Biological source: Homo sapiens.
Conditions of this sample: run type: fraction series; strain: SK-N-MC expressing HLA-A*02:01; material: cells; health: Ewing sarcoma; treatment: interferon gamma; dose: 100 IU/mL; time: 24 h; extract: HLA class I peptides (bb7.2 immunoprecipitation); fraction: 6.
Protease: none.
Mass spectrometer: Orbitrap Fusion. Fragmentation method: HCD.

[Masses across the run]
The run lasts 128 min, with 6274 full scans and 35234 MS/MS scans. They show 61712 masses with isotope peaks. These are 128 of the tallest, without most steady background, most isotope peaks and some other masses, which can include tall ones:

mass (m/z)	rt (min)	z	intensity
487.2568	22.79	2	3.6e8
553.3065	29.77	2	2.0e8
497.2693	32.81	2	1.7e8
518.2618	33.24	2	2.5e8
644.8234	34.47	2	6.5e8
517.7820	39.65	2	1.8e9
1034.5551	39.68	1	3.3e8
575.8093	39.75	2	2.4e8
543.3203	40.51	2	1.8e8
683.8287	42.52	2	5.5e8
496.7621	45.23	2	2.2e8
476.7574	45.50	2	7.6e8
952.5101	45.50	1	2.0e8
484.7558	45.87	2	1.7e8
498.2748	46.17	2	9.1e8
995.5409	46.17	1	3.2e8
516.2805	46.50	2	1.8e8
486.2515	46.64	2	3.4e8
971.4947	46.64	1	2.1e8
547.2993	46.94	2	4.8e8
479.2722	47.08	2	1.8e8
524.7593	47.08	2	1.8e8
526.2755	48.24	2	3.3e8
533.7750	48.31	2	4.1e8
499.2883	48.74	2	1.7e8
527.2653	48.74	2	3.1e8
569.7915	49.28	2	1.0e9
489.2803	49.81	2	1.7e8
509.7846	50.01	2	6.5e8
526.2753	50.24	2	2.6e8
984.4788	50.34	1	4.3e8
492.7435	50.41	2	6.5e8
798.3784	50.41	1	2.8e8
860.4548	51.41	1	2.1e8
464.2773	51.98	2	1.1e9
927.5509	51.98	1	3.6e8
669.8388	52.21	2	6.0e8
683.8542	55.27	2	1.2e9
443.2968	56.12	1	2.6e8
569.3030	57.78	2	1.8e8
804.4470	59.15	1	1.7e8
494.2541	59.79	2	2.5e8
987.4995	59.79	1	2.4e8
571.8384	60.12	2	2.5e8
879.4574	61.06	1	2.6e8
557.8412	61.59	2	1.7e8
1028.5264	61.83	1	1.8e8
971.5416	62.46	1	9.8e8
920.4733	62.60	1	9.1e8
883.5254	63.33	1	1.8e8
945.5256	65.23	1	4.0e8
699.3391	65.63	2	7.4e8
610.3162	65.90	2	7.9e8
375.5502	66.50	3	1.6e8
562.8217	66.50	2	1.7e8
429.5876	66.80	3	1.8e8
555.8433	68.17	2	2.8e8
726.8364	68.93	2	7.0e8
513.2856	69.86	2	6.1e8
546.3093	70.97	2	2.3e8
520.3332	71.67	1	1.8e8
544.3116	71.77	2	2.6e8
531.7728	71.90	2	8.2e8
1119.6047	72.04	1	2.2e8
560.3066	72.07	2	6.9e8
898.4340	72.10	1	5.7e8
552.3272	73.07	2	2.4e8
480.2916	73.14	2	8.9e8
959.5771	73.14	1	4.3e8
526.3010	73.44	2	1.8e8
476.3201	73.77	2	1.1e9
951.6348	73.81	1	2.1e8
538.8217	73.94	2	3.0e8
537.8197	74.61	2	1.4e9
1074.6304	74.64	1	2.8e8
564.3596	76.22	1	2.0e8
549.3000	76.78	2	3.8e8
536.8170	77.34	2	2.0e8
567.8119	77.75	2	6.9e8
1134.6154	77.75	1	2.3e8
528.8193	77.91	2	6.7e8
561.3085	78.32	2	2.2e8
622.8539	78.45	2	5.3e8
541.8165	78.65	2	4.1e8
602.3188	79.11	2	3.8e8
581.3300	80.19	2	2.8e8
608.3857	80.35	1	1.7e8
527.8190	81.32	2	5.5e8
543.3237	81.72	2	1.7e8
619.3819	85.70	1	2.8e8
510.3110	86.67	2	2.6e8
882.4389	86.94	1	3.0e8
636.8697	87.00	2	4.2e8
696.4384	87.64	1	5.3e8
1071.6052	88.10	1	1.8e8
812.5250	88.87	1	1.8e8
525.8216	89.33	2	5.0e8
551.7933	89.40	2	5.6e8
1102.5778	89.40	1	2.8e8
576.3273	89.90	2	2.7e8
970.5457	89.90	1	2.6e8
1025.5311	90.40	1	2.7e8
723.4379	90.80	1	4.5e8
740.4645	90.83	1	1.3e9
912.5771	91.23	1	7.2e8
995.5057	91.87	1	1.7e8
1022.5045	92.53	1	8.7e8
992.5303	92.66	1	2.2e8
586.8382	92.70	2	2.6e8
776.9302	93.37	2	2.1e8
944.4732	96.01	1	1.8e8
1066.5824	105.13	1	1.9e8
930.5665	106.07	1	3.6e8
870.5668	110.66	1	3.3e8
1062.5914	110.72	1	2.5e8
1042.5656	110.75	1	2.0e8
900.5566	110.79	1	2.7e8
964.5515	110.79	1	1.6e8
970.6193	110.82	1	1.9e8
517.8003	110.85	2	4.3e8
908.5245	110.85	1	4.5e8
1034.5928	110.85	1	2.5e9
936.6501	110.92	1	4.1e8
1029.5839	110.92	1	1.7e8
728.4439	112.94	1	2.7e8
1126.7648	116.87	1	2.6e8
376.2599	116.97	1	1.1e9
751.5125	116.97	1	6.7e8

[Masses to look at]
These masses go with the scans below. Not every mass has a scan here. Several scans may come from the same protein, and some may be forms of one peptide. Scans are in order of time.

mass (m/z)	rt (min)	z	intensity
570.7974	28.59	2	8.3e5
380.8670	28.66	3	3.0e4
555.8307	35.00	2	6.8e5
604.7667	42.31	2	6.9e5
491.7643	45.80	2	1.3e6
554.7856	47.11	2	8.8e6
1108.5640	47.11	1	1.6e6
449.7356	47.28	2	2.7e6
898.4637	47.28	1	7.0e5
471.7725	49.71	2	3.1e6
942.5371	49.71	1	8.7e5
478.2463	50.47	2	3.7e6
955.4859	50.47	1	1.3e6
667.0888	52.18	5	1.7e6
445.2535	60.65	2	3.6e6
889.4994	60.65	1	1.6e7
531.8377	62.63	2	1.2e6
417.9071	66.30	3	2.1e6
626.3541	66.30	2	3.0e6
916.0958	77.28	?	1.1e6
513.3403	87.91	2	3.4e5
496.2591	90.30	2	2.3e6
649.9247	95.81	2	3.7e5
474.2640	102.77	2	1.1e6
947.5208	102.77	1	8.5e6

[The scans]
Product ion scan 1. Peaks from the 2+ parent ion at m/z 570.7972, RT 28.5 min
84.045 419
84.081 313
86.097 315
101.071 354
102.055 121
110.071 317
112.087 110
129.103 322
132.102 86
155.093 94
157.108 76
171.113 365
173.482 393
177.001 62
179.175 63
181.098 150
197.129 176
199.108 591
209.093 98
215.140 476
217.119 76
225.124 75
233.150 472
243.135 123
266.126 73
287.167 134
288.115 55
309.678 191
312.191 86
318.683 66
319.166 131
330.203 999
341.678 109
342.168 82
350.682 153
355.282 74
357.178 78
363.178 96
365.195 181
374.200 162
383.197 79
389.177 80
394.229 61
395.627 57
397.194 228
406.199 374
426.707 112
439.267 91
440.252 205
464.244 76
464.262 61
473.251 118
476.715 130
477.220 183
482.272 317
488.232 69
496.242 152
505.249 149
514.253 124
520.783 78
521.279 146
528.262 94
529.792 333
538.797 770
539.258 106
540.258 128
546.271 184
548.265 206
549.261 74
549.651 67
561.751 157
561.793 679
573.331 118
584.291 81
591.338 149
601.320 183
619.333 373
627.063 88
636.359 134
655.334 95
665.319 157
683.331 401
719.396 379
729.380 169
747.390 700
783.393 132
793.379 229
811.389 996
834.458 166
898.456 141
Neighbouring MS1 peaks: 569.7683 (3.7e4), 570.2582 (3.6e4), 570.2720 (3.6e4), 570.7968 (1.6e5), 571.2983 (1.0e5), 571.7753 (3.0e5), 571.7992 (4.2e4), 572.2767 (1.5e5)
First choice: ELM[Oxidation]RHQPTL (prob. 0.99)
Protein: E3 ubiquitin-protein ligase HUWE1 (HUWE1, Q7Z6Z7)
What each peak is: immonium E-H2O 84.05; immonium L/I 86.10; immonium Q 101.07; a1+ 102.06; immonium H 110.07; immonium R-NH3 112.09; y1+ 132.10; a2+ 215.14; b2-H2O+ 225.12; y2+ 233.15; b2+ 243.14; y3-H2O+ 312.19; y3+ 330.20; b5++ 342.17; internal HQP 363.18; b6-H2O++ 397.19; b6++ 406.20; y4-H2O+ 440.25; b4-CH4SO+ 482.27; b8-H2O++ 496.24; b8++ 505.25; b4-H2O+ 528.26; precursor-CH4SO++ 538.80; b4+ 546.27; precursor-H2O++ 561.79; b5-CH4SO+ 619.33; a5+ 655.33; b5-H2O+ 665.32; b5+ 683.33; b6-CH4SO+ 747.39; a6+ 783.39; b6-H2O+ 793.38; b6+ 811.39; y7-CH4SO+ 834.46; y7+ 898.46

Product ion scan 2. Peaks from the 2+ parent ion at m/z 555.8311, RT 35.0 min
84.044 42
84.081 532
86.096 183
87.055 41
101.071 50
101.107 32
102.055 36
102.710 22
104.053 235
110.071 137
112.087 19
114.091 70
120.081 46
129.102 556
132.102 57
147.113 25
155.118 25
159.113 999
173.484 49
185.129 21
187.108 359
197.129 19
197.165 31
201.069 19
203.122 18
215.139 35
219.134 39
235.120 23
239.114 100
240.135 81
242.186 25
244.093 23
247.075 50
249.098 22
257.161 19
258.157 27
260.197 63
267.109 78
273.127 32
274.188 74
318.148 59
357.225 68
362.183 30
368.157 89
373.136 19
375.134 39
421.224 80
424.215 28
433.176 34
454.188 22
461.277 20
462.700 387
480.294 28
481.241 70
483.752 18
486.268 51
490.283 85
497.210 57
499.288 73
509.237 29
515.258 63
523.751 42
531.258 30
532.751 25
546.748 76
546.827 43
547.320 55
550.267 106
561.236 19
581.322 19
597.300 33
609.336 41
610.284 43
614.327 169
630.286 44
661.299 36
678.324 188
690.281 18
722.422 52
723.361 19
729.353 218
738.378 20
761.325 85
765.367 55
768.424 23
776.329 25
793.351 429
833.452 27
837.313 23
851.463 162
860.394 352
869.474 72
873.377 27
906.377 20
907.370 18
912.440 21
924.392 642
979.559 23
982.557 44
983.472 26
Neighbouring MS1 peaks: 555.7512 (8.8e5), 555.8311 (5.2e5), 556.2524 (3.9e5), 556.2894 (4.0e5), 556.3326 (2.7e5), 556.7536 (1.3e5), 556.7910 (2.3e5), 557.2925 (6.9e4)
First choice: KLTHELEKI (prob. 0.90)
Protein: Girdin (CCDC88A, Q3V6T2)
What each peak is: immonium E-H2O 84.04; immonium K-NH3 84.08; immonium L/I 86.10; a1+ 101.11; immonium E 102.06; immonium H 110.07; y1-H2O+ 114.09; y1+ 132.10; b2+ 242.19; y2+ 260.20; b4+ 480.29; b8++ 490.28; precursor-H2O++ 546.83; precursor-NH3++ 547.32; b5+ 609.34; b6+ 722.42; y6+ 768.42; b7-H2O+ 833.45; b7+ 851.46; y7+ 869.47; b8+ 979.56; y8+ 982.56
Further peaks fit a co-eluting peptide: SVMDQEM[Oxidation]RV/2 at m/z 555.75, with b2+ 187.11; y2+ 274.19; b3+ 318.15; y3+ 421.22; b4+ 433.18; y4+ 550.27; b5+ 561.24; y5+ 678.32; b6+ 690.28; y6+ 793.35; b7+ 837.31; y7+ 924.39

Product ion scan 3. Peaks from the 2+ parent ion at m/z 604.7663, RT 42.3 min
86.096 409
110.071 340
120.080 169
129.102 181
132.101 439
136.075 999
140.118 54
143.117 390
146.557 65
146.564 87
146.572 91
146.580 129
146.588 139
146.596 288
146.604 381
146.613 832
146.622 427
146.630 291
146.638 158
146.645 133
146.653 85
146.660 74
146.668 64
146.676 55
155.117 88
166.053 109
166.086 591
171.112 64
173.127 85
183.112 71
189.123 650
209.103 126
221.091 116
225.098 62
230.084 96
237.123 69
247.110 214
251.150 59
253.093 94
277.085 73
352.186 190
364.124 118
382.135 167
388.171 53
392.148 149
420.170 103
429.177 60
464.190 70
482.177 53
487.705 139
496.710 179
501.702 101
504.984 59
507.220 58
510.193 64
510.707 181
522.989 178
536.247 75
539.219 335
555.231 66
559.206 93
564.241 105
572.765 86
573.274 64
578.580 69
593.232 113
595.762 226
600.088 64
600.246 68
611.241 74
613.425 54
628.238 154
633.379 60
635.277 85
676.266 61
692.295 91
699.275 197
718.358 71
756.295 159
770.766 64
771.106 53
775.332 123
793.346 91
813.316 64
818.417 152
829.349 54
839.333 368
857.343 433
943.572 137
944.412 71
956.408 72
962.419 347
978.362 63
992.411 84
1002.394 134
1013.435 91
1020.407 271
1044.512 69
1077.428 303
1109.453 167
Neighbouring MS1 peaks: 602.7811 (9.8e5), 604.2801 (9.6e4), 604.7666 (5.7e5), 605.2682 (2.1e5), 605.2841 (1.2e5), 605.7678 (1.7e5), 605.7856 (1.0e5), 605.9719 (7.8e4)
First choice: VM[Oxidation]EDHAGTYGL (prob. 0.99)
Protein: Microtubule-associated protein tau (MAPT, P10636)
What each peak is: immonium L/I 86.10; immonium H 110.07; y1+ 132.10; immonium Y 136.08; y2-H2O+ 171.11; b2-CH4SO+ 183.11; y2+ 189.12; internal HA 209.10; internal YG 221.09; internal DH-CO 225.10; b2+ 247.11; internal DH 253.09; internal M[Oxidation]E 277.09; y3+ 352.19; internal EDH-H2O 364.12; internal EDH 382.14; b8-H2O++ 420.17; b8++ 429.18; b9-H2O++ 501.70; b9++ 510.71; b10++ 539.22; y10++ 555.23; b5-CH4SO+ 564.24; precursor-CH4SO++ 572.77; precursor-H2O++ 595.76; a5+ 600.25; b5+ 628.24; b6-CH4SO+ 635.28; b7-CH4SO+ 692.30; b6+ 699.28; b7+ 756.30; b8-CH4SO+ 793.35; a8+ 829.35; b8-H2O+ 839.33; b8+ 857.34; y9-H2O+ 944.41; b9-CH4SO+ 956.41; y9+ 962.42; a9+ 992.41; b9-H2O+ 1002.39; b10-CH4SO+ 1013.44; b9+ 1020.41; b10+ 1077.43; y10+ 1109.45

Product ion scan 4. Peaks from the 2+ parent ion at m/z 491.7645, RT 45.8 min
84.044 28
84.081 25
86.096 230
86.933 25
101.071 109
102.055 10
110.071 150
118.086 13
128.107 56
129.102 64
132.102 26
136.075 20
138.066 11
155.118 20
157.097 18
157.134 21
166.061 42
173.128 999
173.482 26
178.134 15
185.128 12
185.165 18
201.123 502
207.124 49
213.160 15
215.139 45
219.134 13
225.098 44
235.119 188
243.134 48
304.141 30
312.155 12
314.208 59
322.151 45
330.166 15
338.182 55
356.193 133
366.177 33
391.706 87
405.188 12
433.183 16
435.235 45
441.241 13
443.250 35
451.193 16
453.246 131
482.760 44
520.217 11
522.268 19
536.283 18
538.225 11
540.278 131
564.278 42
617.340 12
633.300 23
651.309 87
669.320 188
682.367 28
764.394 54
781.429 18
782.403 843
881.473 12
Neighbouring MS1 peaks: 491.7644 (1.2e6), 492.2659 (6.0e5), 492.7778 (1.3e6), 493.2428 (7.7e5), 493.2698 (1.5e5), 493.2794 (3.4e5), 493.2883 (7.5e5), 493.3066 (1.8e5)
First choice: TVLESPHSL (prob. 0.99)
Protein: E3 ubiquitin-protein ligase HUWE1 (HUWE1, Q7Z6Z7)
What each peak is: immonium E-H2O 84.04; immonium L/I 86.10; immonium E 102.06; immonium H 110.07; y1+ 132.10; a2+ 173.13; internal VL-CO 185.17; b2+ 201.12; internal PH-CO 207.12; internal VL 213.16; internal LE-CO 215.14; y2+ 219.13; internal HS 225.10; internal PH 235.12; internal LE 243.13; internal SPH-H2O 304.14; internal LES-H2O 312.16; b3+ 314.21; internal SPH 322.15; internal LES 330.17; y3-H2O+ 338.18; y3+ 356.19; y7++ 391.71; y4-H2O+ 435.24; y8++ 441.24; b4+ 443.25; internal ESPH 451.19; y4+ 453.25; precursor-H2O++ 482.76; y5-H2O+ 522.27; y5+ 540.28; y6-H2O+ 651.31; y6+ 669.32; b7+ 764.39; y7+ 782.40; y8+ 881.47

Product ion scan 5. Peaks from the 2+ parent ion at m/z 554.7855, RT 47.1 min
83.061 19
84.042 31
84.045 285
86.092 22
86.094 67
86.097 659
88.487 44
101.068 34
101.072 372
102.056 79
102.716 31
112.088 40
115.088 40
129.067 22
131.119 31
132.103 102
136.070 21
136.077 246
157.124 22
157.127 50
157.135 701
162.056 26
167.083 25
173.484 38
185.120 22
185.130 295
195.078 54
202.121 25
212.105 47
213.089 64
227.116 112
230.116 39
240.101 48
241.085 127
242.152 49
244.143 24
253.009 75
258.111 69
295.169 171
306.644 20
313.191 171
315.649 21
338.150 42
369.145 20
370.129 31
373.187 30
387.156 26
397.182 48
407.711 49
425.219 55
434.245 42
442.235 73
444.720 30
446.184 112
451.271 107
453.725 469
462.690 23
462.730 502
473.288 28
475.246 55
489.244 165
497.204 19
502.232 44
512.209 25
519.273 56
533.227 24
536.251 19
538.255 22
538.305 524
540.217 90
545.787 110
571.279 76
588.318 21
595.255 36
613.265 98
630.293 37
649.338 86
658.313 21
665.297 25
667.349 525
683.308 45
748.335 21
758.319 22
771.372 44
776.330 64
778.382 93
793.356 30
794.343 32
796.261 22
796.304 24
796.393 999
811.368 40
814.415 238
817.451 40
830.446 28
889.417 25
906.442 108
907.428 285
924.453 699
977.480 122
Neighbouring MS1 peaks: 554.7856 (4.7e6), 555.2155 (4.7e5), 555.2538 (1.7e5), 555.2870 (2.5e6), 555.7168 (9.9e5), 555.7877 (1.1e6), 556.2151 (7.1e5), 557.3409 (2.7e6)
First choice: ALQEESRYL (prob. 0.99)
Protein: CREB/ATF bZIP transcription factor (CREBZF, Q9NS37)
What each peak is: immonium E-H2O 84.05; immonium L/I 86.10; immonium Q 101.07; immonium E 102.06; immonium R-NH3 112.09; y1+ 132.10; immonium Y 136.08; a2+ 157.14; b2+ 185.13; internal QE-CO 230.12; internal QE-H2O 240.10; internal LQ 242.15; internal SR 244.14; internal QE 258.11; y2+ 295.17; b3+ 313.19; internal QEE-H2O 369.15; internal ESR 373.19; internal QEE 387.16; b7++ 407.71; y3-NH3+ 434.25; b4+ 442.24; y3+ 451.27; y7-H2O++ 453.73; y7++ 462.73; b8++ 489.24; internal EESR 502.23; y8++ 519.27; internal ESRY 536.25; y4+ 538.31; precursor-H2O++ 545.79; b5+ 571.28; y5-H2O+ 649.34; b6+ 658.31; y5+ 667.35; y6-H2O+ 778.38; y6+ 796.39; b7+ 814.42; y7-H2O+ 906.44; y7-NH3+ 907.43; y7+ 924.45; b8+ 977.48

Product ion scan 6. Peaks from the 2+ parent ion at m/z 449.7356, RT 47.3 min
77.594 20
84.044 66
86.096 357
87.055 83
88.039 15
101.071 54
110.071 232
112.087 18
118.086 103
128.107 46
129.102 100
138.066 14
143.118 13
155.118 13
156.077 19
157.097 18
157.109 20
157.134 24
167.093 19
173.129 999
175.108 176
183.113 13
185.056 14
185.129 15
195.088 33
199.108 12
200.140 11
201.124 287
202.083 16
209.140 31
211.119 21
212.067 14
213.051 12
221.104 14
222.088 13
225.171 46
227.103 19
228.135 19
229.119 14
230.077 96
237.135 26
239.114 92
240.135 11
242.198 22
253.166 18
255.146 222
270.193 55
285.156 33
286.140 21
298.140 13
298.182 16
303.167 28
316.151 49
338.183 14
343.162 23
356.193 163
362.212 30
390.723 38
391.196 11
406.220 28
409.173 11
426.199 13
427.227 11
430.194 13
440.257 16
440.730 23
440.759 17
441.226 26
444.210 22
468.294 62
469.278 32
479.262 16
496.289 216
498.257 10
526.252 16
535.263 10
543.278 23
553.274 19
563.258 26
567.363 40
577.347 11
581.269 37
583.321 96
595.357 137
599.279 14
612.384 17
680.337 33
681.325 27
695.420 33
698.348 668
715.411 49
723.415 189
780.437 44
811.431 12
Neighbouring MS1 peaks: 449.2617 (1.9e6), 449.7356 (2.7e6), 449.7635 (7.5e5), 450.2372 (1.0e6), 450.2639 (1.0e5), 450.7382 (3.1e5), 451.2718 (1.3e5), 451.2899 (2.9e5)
First choice: SLDNITHV (prob. 0.98)
Protein: Microtubule-associated protein tau (MAPT, P10636)
What each peak is: immonium L/I 86.10; immonium N 87.06; immonium D 88.04; immonium H 110.07; y1+ 118.09; a2+ 173.13; b2-H2O+ 183.11; internal NI-CO 200.14; b2+ 201.12; internal DN-CO 202.08; internal TH-CO 211.12; internal TH-H2O 221.10; internal NI 228.14; internal LD 229.12; internal DN 230.08; y2-H2O+ 237.14; internal TH 239.11; y2+ 255.15; b3-H2O+ 298.14; b3+ 316.15; y3-H2O+ 338.18; internal LDN 343.16; y3+ 356.19; b7++ 391.20; y7++ 406.22; b4+ 430.19; precursor-H2O++ 440.73; precursor-NH3++ 441.23; internal DNIT 444.21; y4+ 469.28; b5-NH3+ 526.25; b5+ 543.28; y5+ 583.32; y6-H2O+ 680.34; y6-NH3+ 681.33; y6+ 698.35; y7+ 811.43
Further peaks fit a co-eluting peptide: RLPEVQGV/2 at m/z 449.26, with y2+ 175.11; b2+ 270.19; y3+ 303.17; b4+ 496.29; b5+ 595.36; b6+ 723.42; b7+ 780.44

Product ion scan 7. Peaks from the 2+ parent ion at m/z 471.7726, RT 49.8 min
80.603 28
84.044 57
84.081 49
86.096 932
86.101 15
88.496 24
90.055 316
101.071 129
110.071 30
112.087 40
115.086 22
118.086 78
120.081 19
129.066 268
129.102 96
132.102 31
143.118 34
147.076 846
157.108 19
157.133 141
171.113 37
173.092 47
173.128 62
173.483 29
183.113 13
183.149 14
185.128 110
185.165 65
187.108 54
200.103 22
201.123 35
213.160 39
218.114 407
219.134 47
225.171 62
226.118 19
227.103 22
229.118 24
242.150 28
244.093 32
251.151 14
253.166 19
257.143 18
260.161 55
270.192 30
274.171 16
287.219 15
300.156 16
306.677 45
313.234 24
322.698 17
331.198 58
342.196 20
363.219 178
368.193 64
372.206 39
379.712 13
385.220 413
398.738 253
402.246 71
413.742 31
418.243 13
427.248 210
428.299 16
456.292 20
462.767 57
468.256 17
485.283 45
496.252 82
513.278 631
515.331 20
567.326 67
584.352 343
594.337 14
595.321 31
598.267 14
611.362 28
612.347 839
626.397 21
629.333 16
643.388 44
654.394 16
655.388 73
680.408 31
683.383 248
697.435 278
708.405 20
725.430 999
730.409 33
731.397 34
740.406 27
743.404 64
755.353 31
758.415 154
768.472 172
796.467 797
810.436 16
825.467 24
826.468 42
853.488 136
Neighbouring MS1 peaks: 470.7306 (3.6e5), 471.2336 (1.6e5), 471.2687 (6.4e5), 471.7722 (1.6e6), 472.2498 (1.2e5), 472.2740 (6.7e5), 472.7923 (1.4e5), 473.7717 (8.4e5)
First choice: RLDQVIAGA (prob. 0.99)
Protein: Modulator of apoptosis 1 (MOAP1, Q96BY2)
What each peak is: immonium Q-NH3 84.04; immonium L/I 86.10; y1+ 90.06; immonium Q 101.07; immonium R-NH3 112.09; y2-H2O+ 129.07; y2+ 147.08; internal IA-CO 157.13; internal IA 185.13; internal VI-CO 185.17; y3-H2O+ 200.10; internal LD-CO 201.12; internal VI 213.16; y3+ 218.11; internal LD 229.12; internal IAG 242.15; internal DQ 244.09; b2-NH3+ 253.17; b4++ 257.14; b2+ 270.19; b5++ 306.68; y4+ 331.20; b6++ 363.22; b3-NH3+ 368.19; b3+ 385.22; b7++ 398.74; b8-H2O++ 418.24; b8++ 427.25; precursor-H2O++ 462.77; a4+ 485.28; b4-NH3+ 496.25; b4+ 513.28; a5+ 584.35; b5-H2O+ 594.34; b5-NH3+ 595.32; b5+ 612.35; a6+ 697.44; b6-NH3+ 708.41; b6+ 725.43; a7+ 768.47; b7+ 796.47; b8+ 853.49

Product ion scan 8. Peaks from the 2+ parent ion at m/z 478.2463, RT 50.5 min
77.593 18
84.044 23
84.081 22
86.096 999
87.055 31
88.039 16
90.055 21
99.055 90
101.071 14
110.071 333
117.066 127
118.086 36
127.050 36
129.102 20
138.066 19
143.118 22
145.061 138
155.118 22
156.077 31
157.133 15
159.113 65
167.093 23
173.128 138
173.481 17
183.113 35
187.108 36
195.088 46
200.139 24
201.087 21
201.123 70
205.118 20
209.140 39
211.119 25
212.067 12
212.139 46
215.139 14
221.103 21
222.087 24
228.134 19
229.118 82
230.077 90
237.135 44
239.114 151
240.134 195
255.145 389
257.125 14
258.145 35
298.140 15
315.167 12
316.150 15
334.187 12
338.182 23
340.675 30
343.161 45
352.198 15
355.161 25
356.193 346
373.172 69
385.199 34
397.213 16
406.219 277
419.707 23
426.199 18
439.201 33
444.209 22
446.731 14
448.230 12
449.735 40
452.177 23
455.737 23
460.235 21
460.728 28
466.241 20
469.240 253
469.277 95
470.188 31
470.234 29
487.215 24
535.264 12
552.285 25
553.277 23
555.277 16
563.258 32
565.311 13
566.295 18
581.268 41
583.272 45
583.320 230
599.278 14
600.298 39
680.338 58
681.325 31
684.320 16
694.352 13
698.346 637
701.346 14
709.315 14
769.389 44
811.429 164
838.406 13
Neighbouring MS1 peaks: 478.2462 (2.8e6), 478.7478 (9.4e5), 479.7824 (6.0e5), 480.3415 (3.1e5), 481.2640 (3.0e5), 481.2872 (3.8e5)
Compared with scan 6, this peptide measures about 57.02 Da heavier. Shared peaks include scan 6's y1+, y2+, y3+, y4+, y5+, y6+, y7+ and y7++. Moved by the same mass, divided by the ion's charge: scan 6's b2+ to 258.15 (b3+ here), b3+ to 373.17 (b4+ here), b4+ to 487.22 (b5+ here), b5+ to 600.30 (b6+ here), b7++ to 419.71 (b8++ here).
First choice: GSLDNITHV (prob. 0.99)
Protein: Microtubule-associated protein tau (MAPT, P10636)
What each peak is: immonium L/I 86.10; immonium N 87.06; immonium D 88.04; immonium H 110.07; a2+ 117.07; y1+ 118.09; b2-H2O+ 127.05; b2+ 145.06; internal SL-CO 173.13; internal SL-H2O 183.11; internal NI-CO 200.14; internal SL 201.12; internal TH-CO 211.12; internal IT 215.14; internal TH-H2O 221.10; internal NI 228.13; internal LD 229.12; internal DN 230.08; y2-H2O+ 237.14; internal TH 239.11; b3-H2O+ 240.13; y2+ 255.15; b3+ 258.15; internal SLD-H2O 298.14; internal SLD 316.15; internal ITH-H2O 334.19; y3-H2O+ 338.18; y6-H2O++ 340.68; internal LDN 343.16; internal ITH 352.20; b4-H2O+ 355.16; y3+ 356.19; b4+ 373.17; y7-H2O++ 397.21; y7++ 406.22; b8++ 419.71; internal DNIT 444.21; y8++ 449.74; internal NITH 466.24; precursor-H2O++ 469.24; y4+ 469.28; b5-NH3+ 470.19; b5+ 487.22; y5-H2O+ 565.31; y5-NH3+ 566.30; b6-NH3+ 583.27; y5+ 583.32; b6+ 600.30; y6-H2O+ 680.34; y6-NH3+ 681.33; b7-NH3+ 684.32; y6+ 698.35; b7+ 701.35; y7+ 811.43; b8+ 838.41

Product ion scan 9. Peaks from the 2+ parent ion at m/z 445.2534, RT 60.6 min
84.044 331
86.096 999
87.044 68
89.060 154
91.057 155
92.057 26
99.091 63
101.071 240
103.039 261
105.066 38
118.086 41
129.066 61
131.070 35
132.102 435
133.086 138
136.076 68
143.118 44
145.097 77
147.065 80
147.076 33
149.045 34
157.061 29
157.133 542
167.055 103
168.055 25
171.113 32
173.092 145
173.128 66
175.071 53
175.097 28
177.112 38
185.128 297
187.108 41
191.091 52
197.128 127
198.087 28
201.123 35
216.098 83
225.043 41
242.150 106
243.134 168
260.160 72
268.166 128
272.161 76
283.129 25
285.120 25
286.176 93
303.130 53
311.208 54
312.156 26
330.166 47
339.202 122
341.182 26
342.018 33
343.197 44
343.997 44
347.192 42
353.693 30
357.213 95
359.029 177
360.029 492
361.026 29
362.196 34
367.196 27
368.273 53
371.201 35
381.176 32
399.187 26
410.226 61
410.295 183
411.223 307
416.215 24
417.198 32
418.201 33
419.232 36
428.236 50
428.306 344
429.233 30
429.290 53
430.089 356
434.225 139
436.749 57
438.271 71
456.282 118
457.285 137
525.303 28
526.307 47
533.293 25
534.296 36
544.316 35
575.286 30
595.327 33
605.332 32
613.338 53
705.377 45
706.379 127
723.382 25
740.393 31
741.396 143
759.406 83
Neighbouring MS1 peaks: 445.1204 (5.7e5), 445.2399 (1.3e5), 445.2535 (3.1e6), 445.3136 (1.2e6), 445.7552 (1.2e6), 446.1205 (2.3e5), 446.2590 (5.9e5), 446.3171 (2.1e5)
First choice: ALTAVSSQL (prob. 0.99)
Protein: E3 ubiquitin-protein ligase HUWE1 (HUWE1, Q7Z6Z7)
What each peak is: immonium Q-NH3 84.04; immonium L/I 86.10; immonium Q 101.07; y1+ 132.10; a2+ 157.13; b2+ 185.13; y2-H2O+ 242.15; y2-NH3+ 243.13; y2+ 260.16; b3-H2O+ 268.17; internal TAV 272.16; internal SSQ-H2O 285.12; b3+ 286.18; internal SSQ 303.13; y3-NH3+ 330.17; b4-H2O+ 339.20; y3+ 347.19; b4+ 357.21; y4-H2O+ 416.22; y4-NH3+ 417.20; y4+ 434.23; b5-H2O+ 438.27; b5+ 456.28; b6-H2O+ 525.30; y5+ 533.29; y7+ 705.38; b8-H2O+ 740.39

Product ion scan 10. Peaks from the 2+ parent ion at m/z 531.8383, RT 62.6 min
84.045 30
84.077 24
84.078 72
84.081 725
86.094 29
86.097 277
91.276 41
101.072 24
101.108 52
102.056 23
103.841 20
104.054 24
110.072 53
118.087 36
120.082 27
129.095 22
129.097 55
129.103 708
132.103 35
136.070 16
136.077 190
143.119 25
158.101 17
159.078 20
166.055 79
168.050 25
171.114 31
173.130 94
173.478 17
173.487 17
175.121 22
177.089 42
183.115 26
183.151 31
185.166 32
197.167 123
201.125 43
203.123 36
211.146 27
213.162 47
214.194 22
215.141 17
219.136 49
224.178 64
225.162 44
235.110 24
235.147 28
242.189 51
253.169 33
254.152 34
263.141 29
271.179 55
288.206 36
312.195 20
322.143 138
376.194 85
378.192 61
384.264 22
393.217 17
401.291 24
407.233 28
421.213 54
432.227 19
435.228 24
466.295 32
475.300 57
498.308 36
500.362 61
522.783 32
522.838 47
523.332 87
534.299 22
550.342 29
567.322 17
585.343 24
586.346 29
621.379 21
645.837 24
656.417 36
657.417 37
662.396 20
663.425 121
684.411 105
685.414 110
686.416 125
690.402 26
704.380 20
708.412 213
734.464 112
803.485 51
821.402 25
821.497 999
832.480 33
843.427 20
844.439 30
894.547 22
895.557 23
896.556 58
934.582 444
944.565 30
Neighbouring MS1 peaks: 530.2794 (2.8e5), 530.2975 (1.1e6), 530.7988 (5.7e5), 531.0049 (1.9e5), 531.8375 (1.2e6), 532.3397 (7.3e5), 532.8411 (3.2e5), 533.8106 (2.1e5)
First choice: KLSAYVLRL (prob. 0.90); else KLSAYVIRL (prob. 0.10)
Protein: Modulator of apoptosis 1 (MOAP1, Q96BY2) (or a close relative)
What each peak is for the first candidate: immonium K-NH3 84.08; immonium L/I 86.10; a1+ 101.11; y1+ 132.10; immonium Y 136.08; a2+ 214.19; b2-H2O+ 224.18; b2-NH3+ 225.16; b2+ 242.19; y2-NH3+ 271.18; y2+ 288.21; b3-NH3+ 312.20; internal SAY 322.14; y3-NH3+ 384.26; y3+ 401.29; internal SAYV 421.21; internal LSAY 435.23; b8++ 466.30; y4+ 500.36; precursor-H2O++ 522.84; precursor-NH3++ 523.33; b6+ 662.40; y5+ 663.43; y6+ 734.46; y7-H2O+ 803.49; y7+ 821.50; y8+ 934.58
Further peaks fit a co-eluting peptide: RLIDSVPLM[Oxidation]/2 at m/z 530.30, with y1+ 166.06; y3+ 376.19; b4+ 498.31; b5+ 585.34; b6+ 684.41; b8+ 894.55

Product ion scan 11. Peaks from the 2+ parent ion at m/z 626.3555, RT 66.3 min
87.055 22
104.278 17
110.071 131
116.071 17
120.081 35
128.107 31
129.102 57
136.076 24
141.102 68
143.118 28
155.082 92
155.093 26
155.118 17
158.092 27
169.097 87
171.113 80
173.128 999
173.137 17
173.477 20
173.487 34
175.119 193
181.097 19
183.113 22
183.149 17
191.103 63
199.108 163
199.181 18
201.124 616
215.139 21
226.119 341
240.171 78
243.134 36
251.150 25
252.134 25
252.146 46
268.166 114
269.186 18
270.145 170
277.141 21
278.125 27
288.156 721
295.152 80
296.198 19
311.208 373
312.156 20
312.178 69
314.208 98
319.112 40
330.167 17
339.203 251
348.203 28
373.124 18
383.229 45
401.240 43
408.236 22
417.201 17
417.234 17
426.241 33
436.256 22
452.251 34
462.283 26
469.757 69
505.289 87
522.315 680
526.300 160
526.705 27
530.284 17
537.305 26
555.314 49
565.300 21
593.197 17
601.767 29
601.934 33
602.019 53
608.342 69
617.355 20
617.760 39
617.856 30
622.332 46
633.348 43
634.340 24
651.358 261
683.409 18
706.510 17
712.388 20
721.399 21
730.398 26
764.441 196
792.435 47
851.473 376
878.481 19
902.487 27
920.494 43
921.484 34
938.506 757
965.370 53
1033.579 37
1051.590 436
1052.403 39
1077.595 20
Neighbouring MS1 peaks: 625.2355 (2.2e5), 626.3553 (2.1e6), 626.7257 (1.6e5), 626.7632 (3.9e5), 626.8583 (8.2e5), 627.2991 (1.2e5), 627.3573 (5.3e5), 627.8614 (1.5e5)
First choice: SILSSLEPLHR (prob. 0.99)
Protein: E3 ubiquitin-protein ligase HUWE1 (HUWE1, Q7Z6Z7)
What each peak is: immonium H 110.07; y1-NH3+ 158.09; a2+ 173.13; y1+ 175.12; b2-H2O+ 183.11; b2+ 201.12; internal LE-CO 215.14; internal LE 243.13; internal LH 251.15; internal LSS-H2O 270.15; internal LSS 288.16; y2-NH3+ 295.15; b3-H2O+ 296.20; internal SLE-H2O 312.16; y2+ 312.18; b3+ 314.21; internal SLE 330.17; internal PLH 348.20; b4-H2O+ 383.23; b4+ 401.24; y3-NH3+ 408.24; internal SSLE 417.20; y7-H2O++ 417.23; y7++ 426.24; y8++ 469.76; y4-NH3+ 505.29; y4+ 522.32; y9++ 526.30; precursor-H2O++ 617.36; precursor-H2O++ M+1 617.86; y5-H2O+ 633.35; y5+ 651.36; b7-H2O+ 712.39; b7+ 730.40; y6+ 764.44; y7+ 851.47; y8-H2O+ 920.49; y8-NH3+ 921.48; y8+ 938.51; y9-H2O+ 1033.58; y9+ 1051.59; b10+ 1077.60

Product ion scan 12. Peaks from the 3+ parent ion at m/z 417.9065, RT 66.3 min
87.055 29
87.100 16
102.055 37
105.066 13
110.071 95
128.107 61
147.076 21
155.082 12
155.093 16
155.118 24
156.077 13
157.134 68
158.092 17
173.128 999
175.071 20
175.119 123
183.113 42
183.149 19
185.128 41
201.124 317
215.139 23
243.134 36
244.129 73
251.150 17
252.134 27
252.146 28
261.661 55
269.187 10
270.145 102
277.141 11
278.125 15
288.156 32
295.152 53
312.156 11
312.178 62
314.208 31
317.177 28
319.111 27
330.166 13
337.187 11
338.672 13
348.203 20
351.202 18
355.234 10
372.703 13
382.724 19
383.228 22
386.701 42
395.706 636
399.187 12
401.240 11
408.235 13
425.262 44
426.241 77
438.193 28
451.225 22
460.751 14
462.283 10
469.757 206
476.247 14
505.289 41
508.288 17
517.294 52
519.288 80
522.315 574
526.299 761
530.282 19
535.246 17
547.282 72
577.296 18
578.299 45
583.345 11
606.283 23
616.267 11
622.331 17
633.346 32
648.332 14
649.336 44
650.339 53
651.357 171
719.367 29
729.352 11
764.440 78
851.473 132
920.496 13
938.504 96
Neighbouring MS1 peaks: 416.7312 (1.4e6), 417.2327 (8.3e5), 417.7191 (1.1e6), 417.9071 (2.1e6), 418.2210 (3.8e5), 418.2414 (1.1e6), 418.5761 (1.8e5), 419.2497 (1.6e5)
The same neutral mass as scan 11, at another charge and at about the same time. Recurring here: that scan's y4+, y5+, y6+, y7+, y7++, y8+, y8++ and y9++.
First choice: SILSSLEPLHR (prob. 0.99)
Protein: E3 ubiquitin-protein ligase HUWE1 (HUWE1, Q7Z6Z7)
What each peak is: immonium E 102.06; immonium H 110.07; internal SS-CO 147.08; y1-NH3+ 158.09; a2+ 173.13; internal SS 175.07; y1+ 175.12; b2-H2O+ 183.11; b2+ 201.12; internal LE-CO 215.14; internal LE 243.13; internal LH 251.15; y4++ 261.66; internal LSS-H2O 270.15; internal LSS 288.16; y2-NH3+ 295.15; internal SLE-H2O 312.16; y2+ 312.18; b3+ 314.21; y5-H2O++ 317.18; internal SLE 330.17; internal PLH 348.20; y9+++ 351.20; y6++ 382.72; b4-H2O+ 383.23; b4+ 401.24; y3-NH3+ 408.24; y3+ 425.26; y7++ 426.24; y8-H2O++ 460.75; y8++ 469.76; y4-NH3+ 505.29; y9-H2O++ 517.29; y4+ 522.32; y9++ 526.30; b6-H2O+ 583.35; y5-H2O+ 633.35; y5+ 651.36; y6+ 764.44; y7+ 851.47; y8-H2O+ 920.50; y8+ 938.50

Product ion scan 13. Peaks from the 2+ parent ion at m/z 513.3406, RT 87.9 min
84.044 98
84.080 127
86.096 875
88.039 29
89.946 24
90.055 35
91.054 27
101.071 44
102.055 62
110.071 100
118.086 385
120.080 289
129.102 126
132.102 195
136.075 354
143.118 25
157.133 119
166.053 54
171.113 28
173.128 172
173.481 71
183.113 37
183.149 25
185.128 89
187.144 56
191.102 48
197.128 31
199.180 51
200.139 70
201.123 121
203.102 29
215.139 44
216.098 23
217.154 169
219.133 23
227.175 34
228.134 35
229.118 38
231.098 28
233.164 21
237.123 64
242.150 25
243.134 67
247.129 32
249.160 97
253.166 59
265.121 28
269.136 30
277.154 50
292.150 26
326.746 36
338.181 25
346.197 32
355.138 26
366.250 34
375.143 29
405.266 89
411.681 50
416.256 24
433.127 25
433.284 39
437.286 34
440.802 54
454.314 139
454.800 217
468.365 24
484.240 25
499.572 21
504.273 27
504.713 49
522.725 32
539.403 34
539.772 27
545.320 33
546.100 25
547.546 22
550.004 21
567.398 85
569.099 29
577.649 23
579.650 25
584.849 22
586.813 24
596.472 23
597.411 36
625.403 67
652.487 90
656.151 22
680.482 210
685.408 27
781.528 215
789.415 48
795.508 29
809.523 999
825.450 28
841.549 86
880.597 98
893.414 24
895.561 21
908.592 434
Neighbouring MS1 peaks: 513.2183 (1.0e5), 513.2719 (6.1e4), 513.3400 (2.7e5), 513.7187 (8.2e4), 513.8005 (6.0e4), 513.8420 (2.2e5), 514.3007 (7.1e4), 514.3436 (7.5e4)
First choice: ALLRIIEVV (prob. 0.99)
Protein: SEC14-like protein 1 (SEC14L1, Q92503)
What each peak is: immonium E-H2O 84.04; immonium L/I 86.10; immonium E 102.06; y1+ 118.09; a2+ 157.13; b2+ 185.13; internal LL-CO 199.18; internal EV-CO 201.12; internal IE-CO 215.14; y2+ 217.15; internal LL 227.18; internal EV 229.12; internal IE 243.13; y3+ 346.20; b7++ 405.27; b4-NH3+ 437.29; b4+ 454.31; b8++ 454.80; a5+ 539.40; b5+ 567.40; a6+ 652.49; b6+ 680.48; a7+ 781.53; b7+ 809.52; y7+ 841.55; a8+ 880.60; b8+ 908.59

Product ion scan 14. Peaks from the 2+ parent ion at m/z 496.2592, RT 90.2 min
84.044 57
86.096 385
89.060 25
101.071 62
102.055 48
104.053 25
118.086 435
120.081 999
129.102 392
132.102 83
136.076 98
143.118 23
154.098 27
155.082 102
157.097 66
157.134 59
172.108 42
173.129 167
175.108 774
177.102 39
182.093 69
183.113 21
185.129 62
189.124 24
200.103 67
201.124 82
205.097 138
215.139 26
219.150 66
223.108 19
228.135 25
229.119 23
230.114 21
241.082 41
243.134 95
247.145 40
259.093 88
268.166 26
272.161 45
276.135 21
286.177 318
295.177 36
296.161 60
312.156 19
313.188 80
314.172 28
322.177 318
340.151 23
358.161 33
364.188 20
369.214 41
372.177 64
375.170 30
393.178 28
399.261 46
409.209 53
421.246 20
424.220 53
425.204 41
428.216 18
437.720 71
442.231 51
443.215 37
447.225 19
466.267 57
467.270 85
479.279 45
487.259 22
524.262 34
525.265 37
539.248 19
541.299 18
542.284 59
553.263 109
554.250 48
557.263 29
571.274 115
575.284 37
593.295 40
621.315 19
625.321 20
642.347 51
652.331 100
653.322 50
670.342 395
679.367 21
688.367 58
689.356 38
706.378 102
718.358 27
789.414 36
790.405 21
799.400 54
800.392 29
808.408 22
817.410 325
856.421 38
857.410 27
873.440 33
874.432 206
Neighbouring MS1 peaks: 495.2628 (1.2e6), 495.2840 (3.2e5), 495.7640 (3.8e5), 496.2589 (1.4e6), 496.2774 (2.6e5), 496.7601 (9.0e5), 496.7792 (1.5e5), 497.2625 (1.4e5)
First choice: QALEEVFGV (prob. 0.99)
Protein: Modulator of apoptosis 1 (MOAP1, Q96BY2)
What each peak is: immonium E-H2O 84.04; immonium L/I 86.10; a1+ 101.07; immonium E 102.06; y1+ 118.09; immonium F 120.08; y2-H2O+ 157.10; internal AL-CO 157.13; a2+ 172.11; y2+ 175.11; internal FG-CO 177.10; b2-H2O+ 182.09; internal AL 185.13; b2+ 200.10; internal FG 205.10; internal LE-CO 215.14; internal VF-CO 219.15; internal EV 229.12; internal EE-H2O 241.08; internal LE 243.13; internal VF 247.15; internal EE 259.09; b3-H2O+ 295.18; b3-NH3+ 296.16; b3+ 313.19; internal ALE 314.17; y3+ 322.18; internal EEV-H2O 340.15; internal EEV 358.16; internal LEE 372.18; y4+ 421.25; b4-H2O+ 424.22; b4-NH3+ 425.20; b4+ 442.23; internal ALEE 443.22; precursor-H2O++ 487.26; b5-H2O+ 553.26; b5-NH3+ 554.25; b5+ 571.27; a6+ 642.35; b6-H2O+ 652.33; b6+ 670.34; a7+ 789.41; b7-H2O+ 799.40; b7-NH3+ 800.39; b7+ 817.41; b8-H2O+ 856.42; b8-NH3+ 857.41; b8+ 874.43
Further peaks fit a co-eluting peptide: SLYTQIPGL/2 at m/z 496.28, with y1+ 132.10; y2+ 189.12; b2+ 201.12; y3+ 286.18; b3+ 364.19; y4+ 399.26; b5+ 593.30; b6+ 706.38

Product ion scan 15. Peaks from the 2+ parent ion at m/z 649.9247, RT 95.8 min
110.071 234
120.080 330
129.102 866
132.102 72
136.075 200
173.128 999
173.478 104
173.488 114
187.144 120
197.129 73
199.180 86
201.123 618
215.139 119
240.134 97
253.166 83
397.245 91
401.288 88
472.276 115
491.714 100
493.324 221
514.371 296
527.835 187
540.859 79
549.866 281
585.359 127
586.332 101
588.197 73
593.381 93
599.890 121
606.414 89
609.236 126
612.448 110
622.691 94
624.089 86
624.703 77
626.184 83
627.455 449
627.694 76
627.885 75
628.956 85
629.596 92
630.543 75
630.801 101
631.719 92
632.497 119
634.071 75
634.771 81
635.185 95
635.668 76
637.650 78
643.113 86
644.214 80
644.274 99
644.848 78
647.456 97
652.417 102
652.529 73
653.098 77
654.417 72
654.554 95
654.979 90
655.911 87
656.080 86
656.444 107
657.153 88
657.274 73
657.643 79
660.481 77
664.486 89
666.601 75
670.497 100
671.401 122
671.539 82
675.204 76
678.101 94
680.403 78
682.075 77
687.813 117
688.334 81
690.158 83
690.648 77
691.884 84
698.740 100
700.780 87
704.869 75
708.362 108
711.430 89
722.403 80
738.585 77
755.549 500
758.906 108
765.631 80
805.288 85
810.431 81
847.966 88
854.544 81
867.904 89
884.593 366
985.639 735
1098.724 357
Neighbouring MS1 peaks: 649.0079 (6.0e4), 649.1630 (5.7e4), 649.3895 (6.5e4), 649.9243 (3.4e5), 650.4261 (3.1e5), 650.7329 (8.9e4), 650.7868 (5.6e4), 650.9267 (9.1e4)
First choice: SLLTEKLLRLL (prob. 0.99)
Protein: E3 ubiquitin-protein ligase HUWE1 (HUWE1, Q7Z6Z7)
What each peak is: y1+ 132.10; a2+ 173.13; b2+ 201.12; b4-H2O+ 397.25; y3+ 401.29; internal LTEK 472.28; y8++ 493.32; y4+ 514.37; b9++ 527.84; y9-H2O++ 540.86; y9++ 549.87; y10++ 606.41; y5+ 627.46; y6+ 755.55; y7+ 884.59; y8+ 985.64; y9+ 1098.72

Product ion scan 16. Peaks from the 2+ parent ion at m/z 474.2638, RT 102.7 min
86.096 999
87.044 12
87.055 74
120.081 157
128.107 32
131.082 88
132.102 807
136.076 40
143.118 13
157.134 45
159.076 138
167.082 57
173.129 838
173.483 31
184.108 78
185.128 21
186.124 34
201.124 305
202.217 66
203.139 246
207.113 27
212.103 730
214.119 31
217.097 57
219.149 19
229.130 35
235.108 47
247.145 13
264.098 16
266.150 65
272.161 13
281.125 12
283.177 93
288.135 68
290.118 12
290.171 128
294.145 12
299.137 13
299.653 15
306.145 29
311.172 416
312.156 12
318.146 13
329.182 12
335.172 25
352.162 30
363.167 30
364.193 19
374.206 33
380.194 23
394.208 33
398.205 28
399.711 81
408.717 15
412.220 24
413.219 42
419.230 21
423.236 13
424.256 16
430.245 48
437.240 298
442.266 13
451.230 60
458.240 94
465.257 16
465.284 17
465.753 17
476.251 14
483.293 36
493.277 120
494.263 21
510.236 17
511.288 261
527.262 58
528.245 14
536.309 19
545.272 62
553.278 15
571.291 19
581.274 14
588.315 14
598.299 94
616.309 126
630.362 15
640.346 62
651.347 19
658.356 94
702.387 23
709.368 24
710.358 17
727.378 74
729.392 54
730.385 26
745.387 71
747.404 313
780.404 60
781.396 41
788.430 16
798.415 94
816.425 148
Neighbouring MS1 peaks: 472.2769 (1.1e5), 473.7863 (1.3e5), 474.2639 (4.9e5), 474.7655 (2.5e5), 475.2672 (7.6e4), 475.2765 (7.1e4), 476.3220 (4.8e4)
First choice: SLPNVFSAL (prob. 0.99)
Protein: E3 ubiquitin-protein ligase HUWE1 (HUWE1, Q7Z6Z7)
What each peak is: immonium L/I 86.10; immonium N 87.06; immonium F 120.08; internal SA-CO 131.08; y1+ 132.10; internal SA 159.08; a2+ 173.13; internal PN-CO 184.11; y2-H2O+ 185.13; internal NV-CO 186.12; b2+ 201.12; y2+ 203.14; internal FS-CO 207.11; internal PN 212.10; internal NV 214.12; internal FS-H2O 217.10; internal VF-CO 219.15; internal FS 235.11; internal VF 247.15; y3-H2O+ 272.16; internal FSA-H2O 288.14; y3+ 290.17; internal FSA 306.15; internal PNV 311.17; b4-H2O+ 394.21; b4+ 412.22; y4-H2O+ 419.23; internal LPNV 424.26; y4+ 437.24; internal PNVF 458.24; precursor-H2O++ 465.26; precursor-NH3++ 465.75; a5+ 483.29; b5-H2O+ 493.28; b5-NH3+ 494.26; b5+ 511.29; y5+ 536.31; internal PNVFS 545.27; internal PNVFSA 616.31; a6+ 630.36; b6-H2O+ 640.35; b6+ 658.36; b7-H2O+ 727.38; y7-H2O+ 729.39; y7-NH3+ 730.39; b7+ 745.39; y7+ 747.40; a8+ 788.43; b8-H2O+ 798.42; b8+ 816.43

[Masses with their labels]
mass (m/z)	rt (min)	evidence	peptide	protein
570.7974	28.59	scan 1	ELM[Oxidation]RHQPTL	HUWE1
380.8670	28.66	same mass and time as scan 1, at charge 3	ELM[Oxidation]RHQPTL	HUWE1
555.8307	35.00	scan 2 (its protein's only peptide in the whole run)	KLTHELEKI	CCDC88A (rests on one peptide)
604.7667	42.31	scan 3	VM[Oxidation]EDHAGTYGL	MAPT
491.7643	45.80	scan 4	TVLESPHSL	HUWE1
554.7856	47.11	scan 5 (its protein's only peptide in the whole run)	ALQEESRYL	CREBZF (rests on one peptide)
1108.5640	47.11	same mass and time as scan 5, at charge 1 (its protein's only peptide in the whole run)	ALQEESRYL	CREBZF (rests on one peptide)
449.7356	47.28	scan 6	SLDNITHV	MAPT
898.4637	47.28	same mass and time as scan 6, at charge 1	SLDNITHV	MAPT
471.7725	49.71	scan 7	RLDQVIAGA	MOAP1
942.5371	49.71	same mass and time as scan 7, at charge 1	RLDQVIAGA	MOAP1
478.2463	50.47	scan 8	GSLDNITHV	MAPT
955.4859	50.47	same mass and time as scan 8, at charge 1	GSLDNITHV	MAPT
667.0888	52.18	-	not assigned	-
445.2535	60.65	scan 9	ALTAVSSQL	HUWE1
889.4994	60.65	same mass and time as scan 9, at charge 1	ALTAVSSQL	HUWE1
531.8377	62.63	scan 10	KLSAYVLRL	MOAP1 (or a close relative)
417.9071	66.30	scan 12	SILSSLEPLHR	HUWE1
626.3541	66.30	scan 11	SILSSLEPLHR	HUWE1
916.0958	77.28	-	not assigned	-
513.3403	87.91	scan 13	ALLRIIEVV	SEC14L1
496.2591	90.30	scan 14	QALEEVFGV	MOAP1
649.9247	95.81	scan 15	SLLTEKLLRLL	HUWE1
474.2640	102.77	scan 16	SLPNVFSAL	HUWE1
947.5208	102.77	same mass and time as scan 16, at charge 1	SLPNVFSAL	HUWE1

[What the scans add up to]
- Scans 1, 4, 9, 11, 12, 15 and 16: 6 peptides of E3 ubiquitin-protein ligase HUWE1 (HUWE1, Q7Z6Z7). These scans cover residues 603-611, 665-673, 850-860, 1214-1222, 2844-2852 and 3447-3457 of its 4374 residues.
- Scans 3, 6 and 8: 3 peptides of Microtubule-associated protein tau (MAPT, P10636). These scans cover residues 10-20 and 672-680 of its 758 residues.
- Scans 7, 10 and 14: 3 peptides of Modulator of apoptosis 1 (MOAP1, Q96BY2). These scans cover residues 235-243, 264-272 and 294-302 of its 351 residues. 1 of the peptides could also come from a close relative.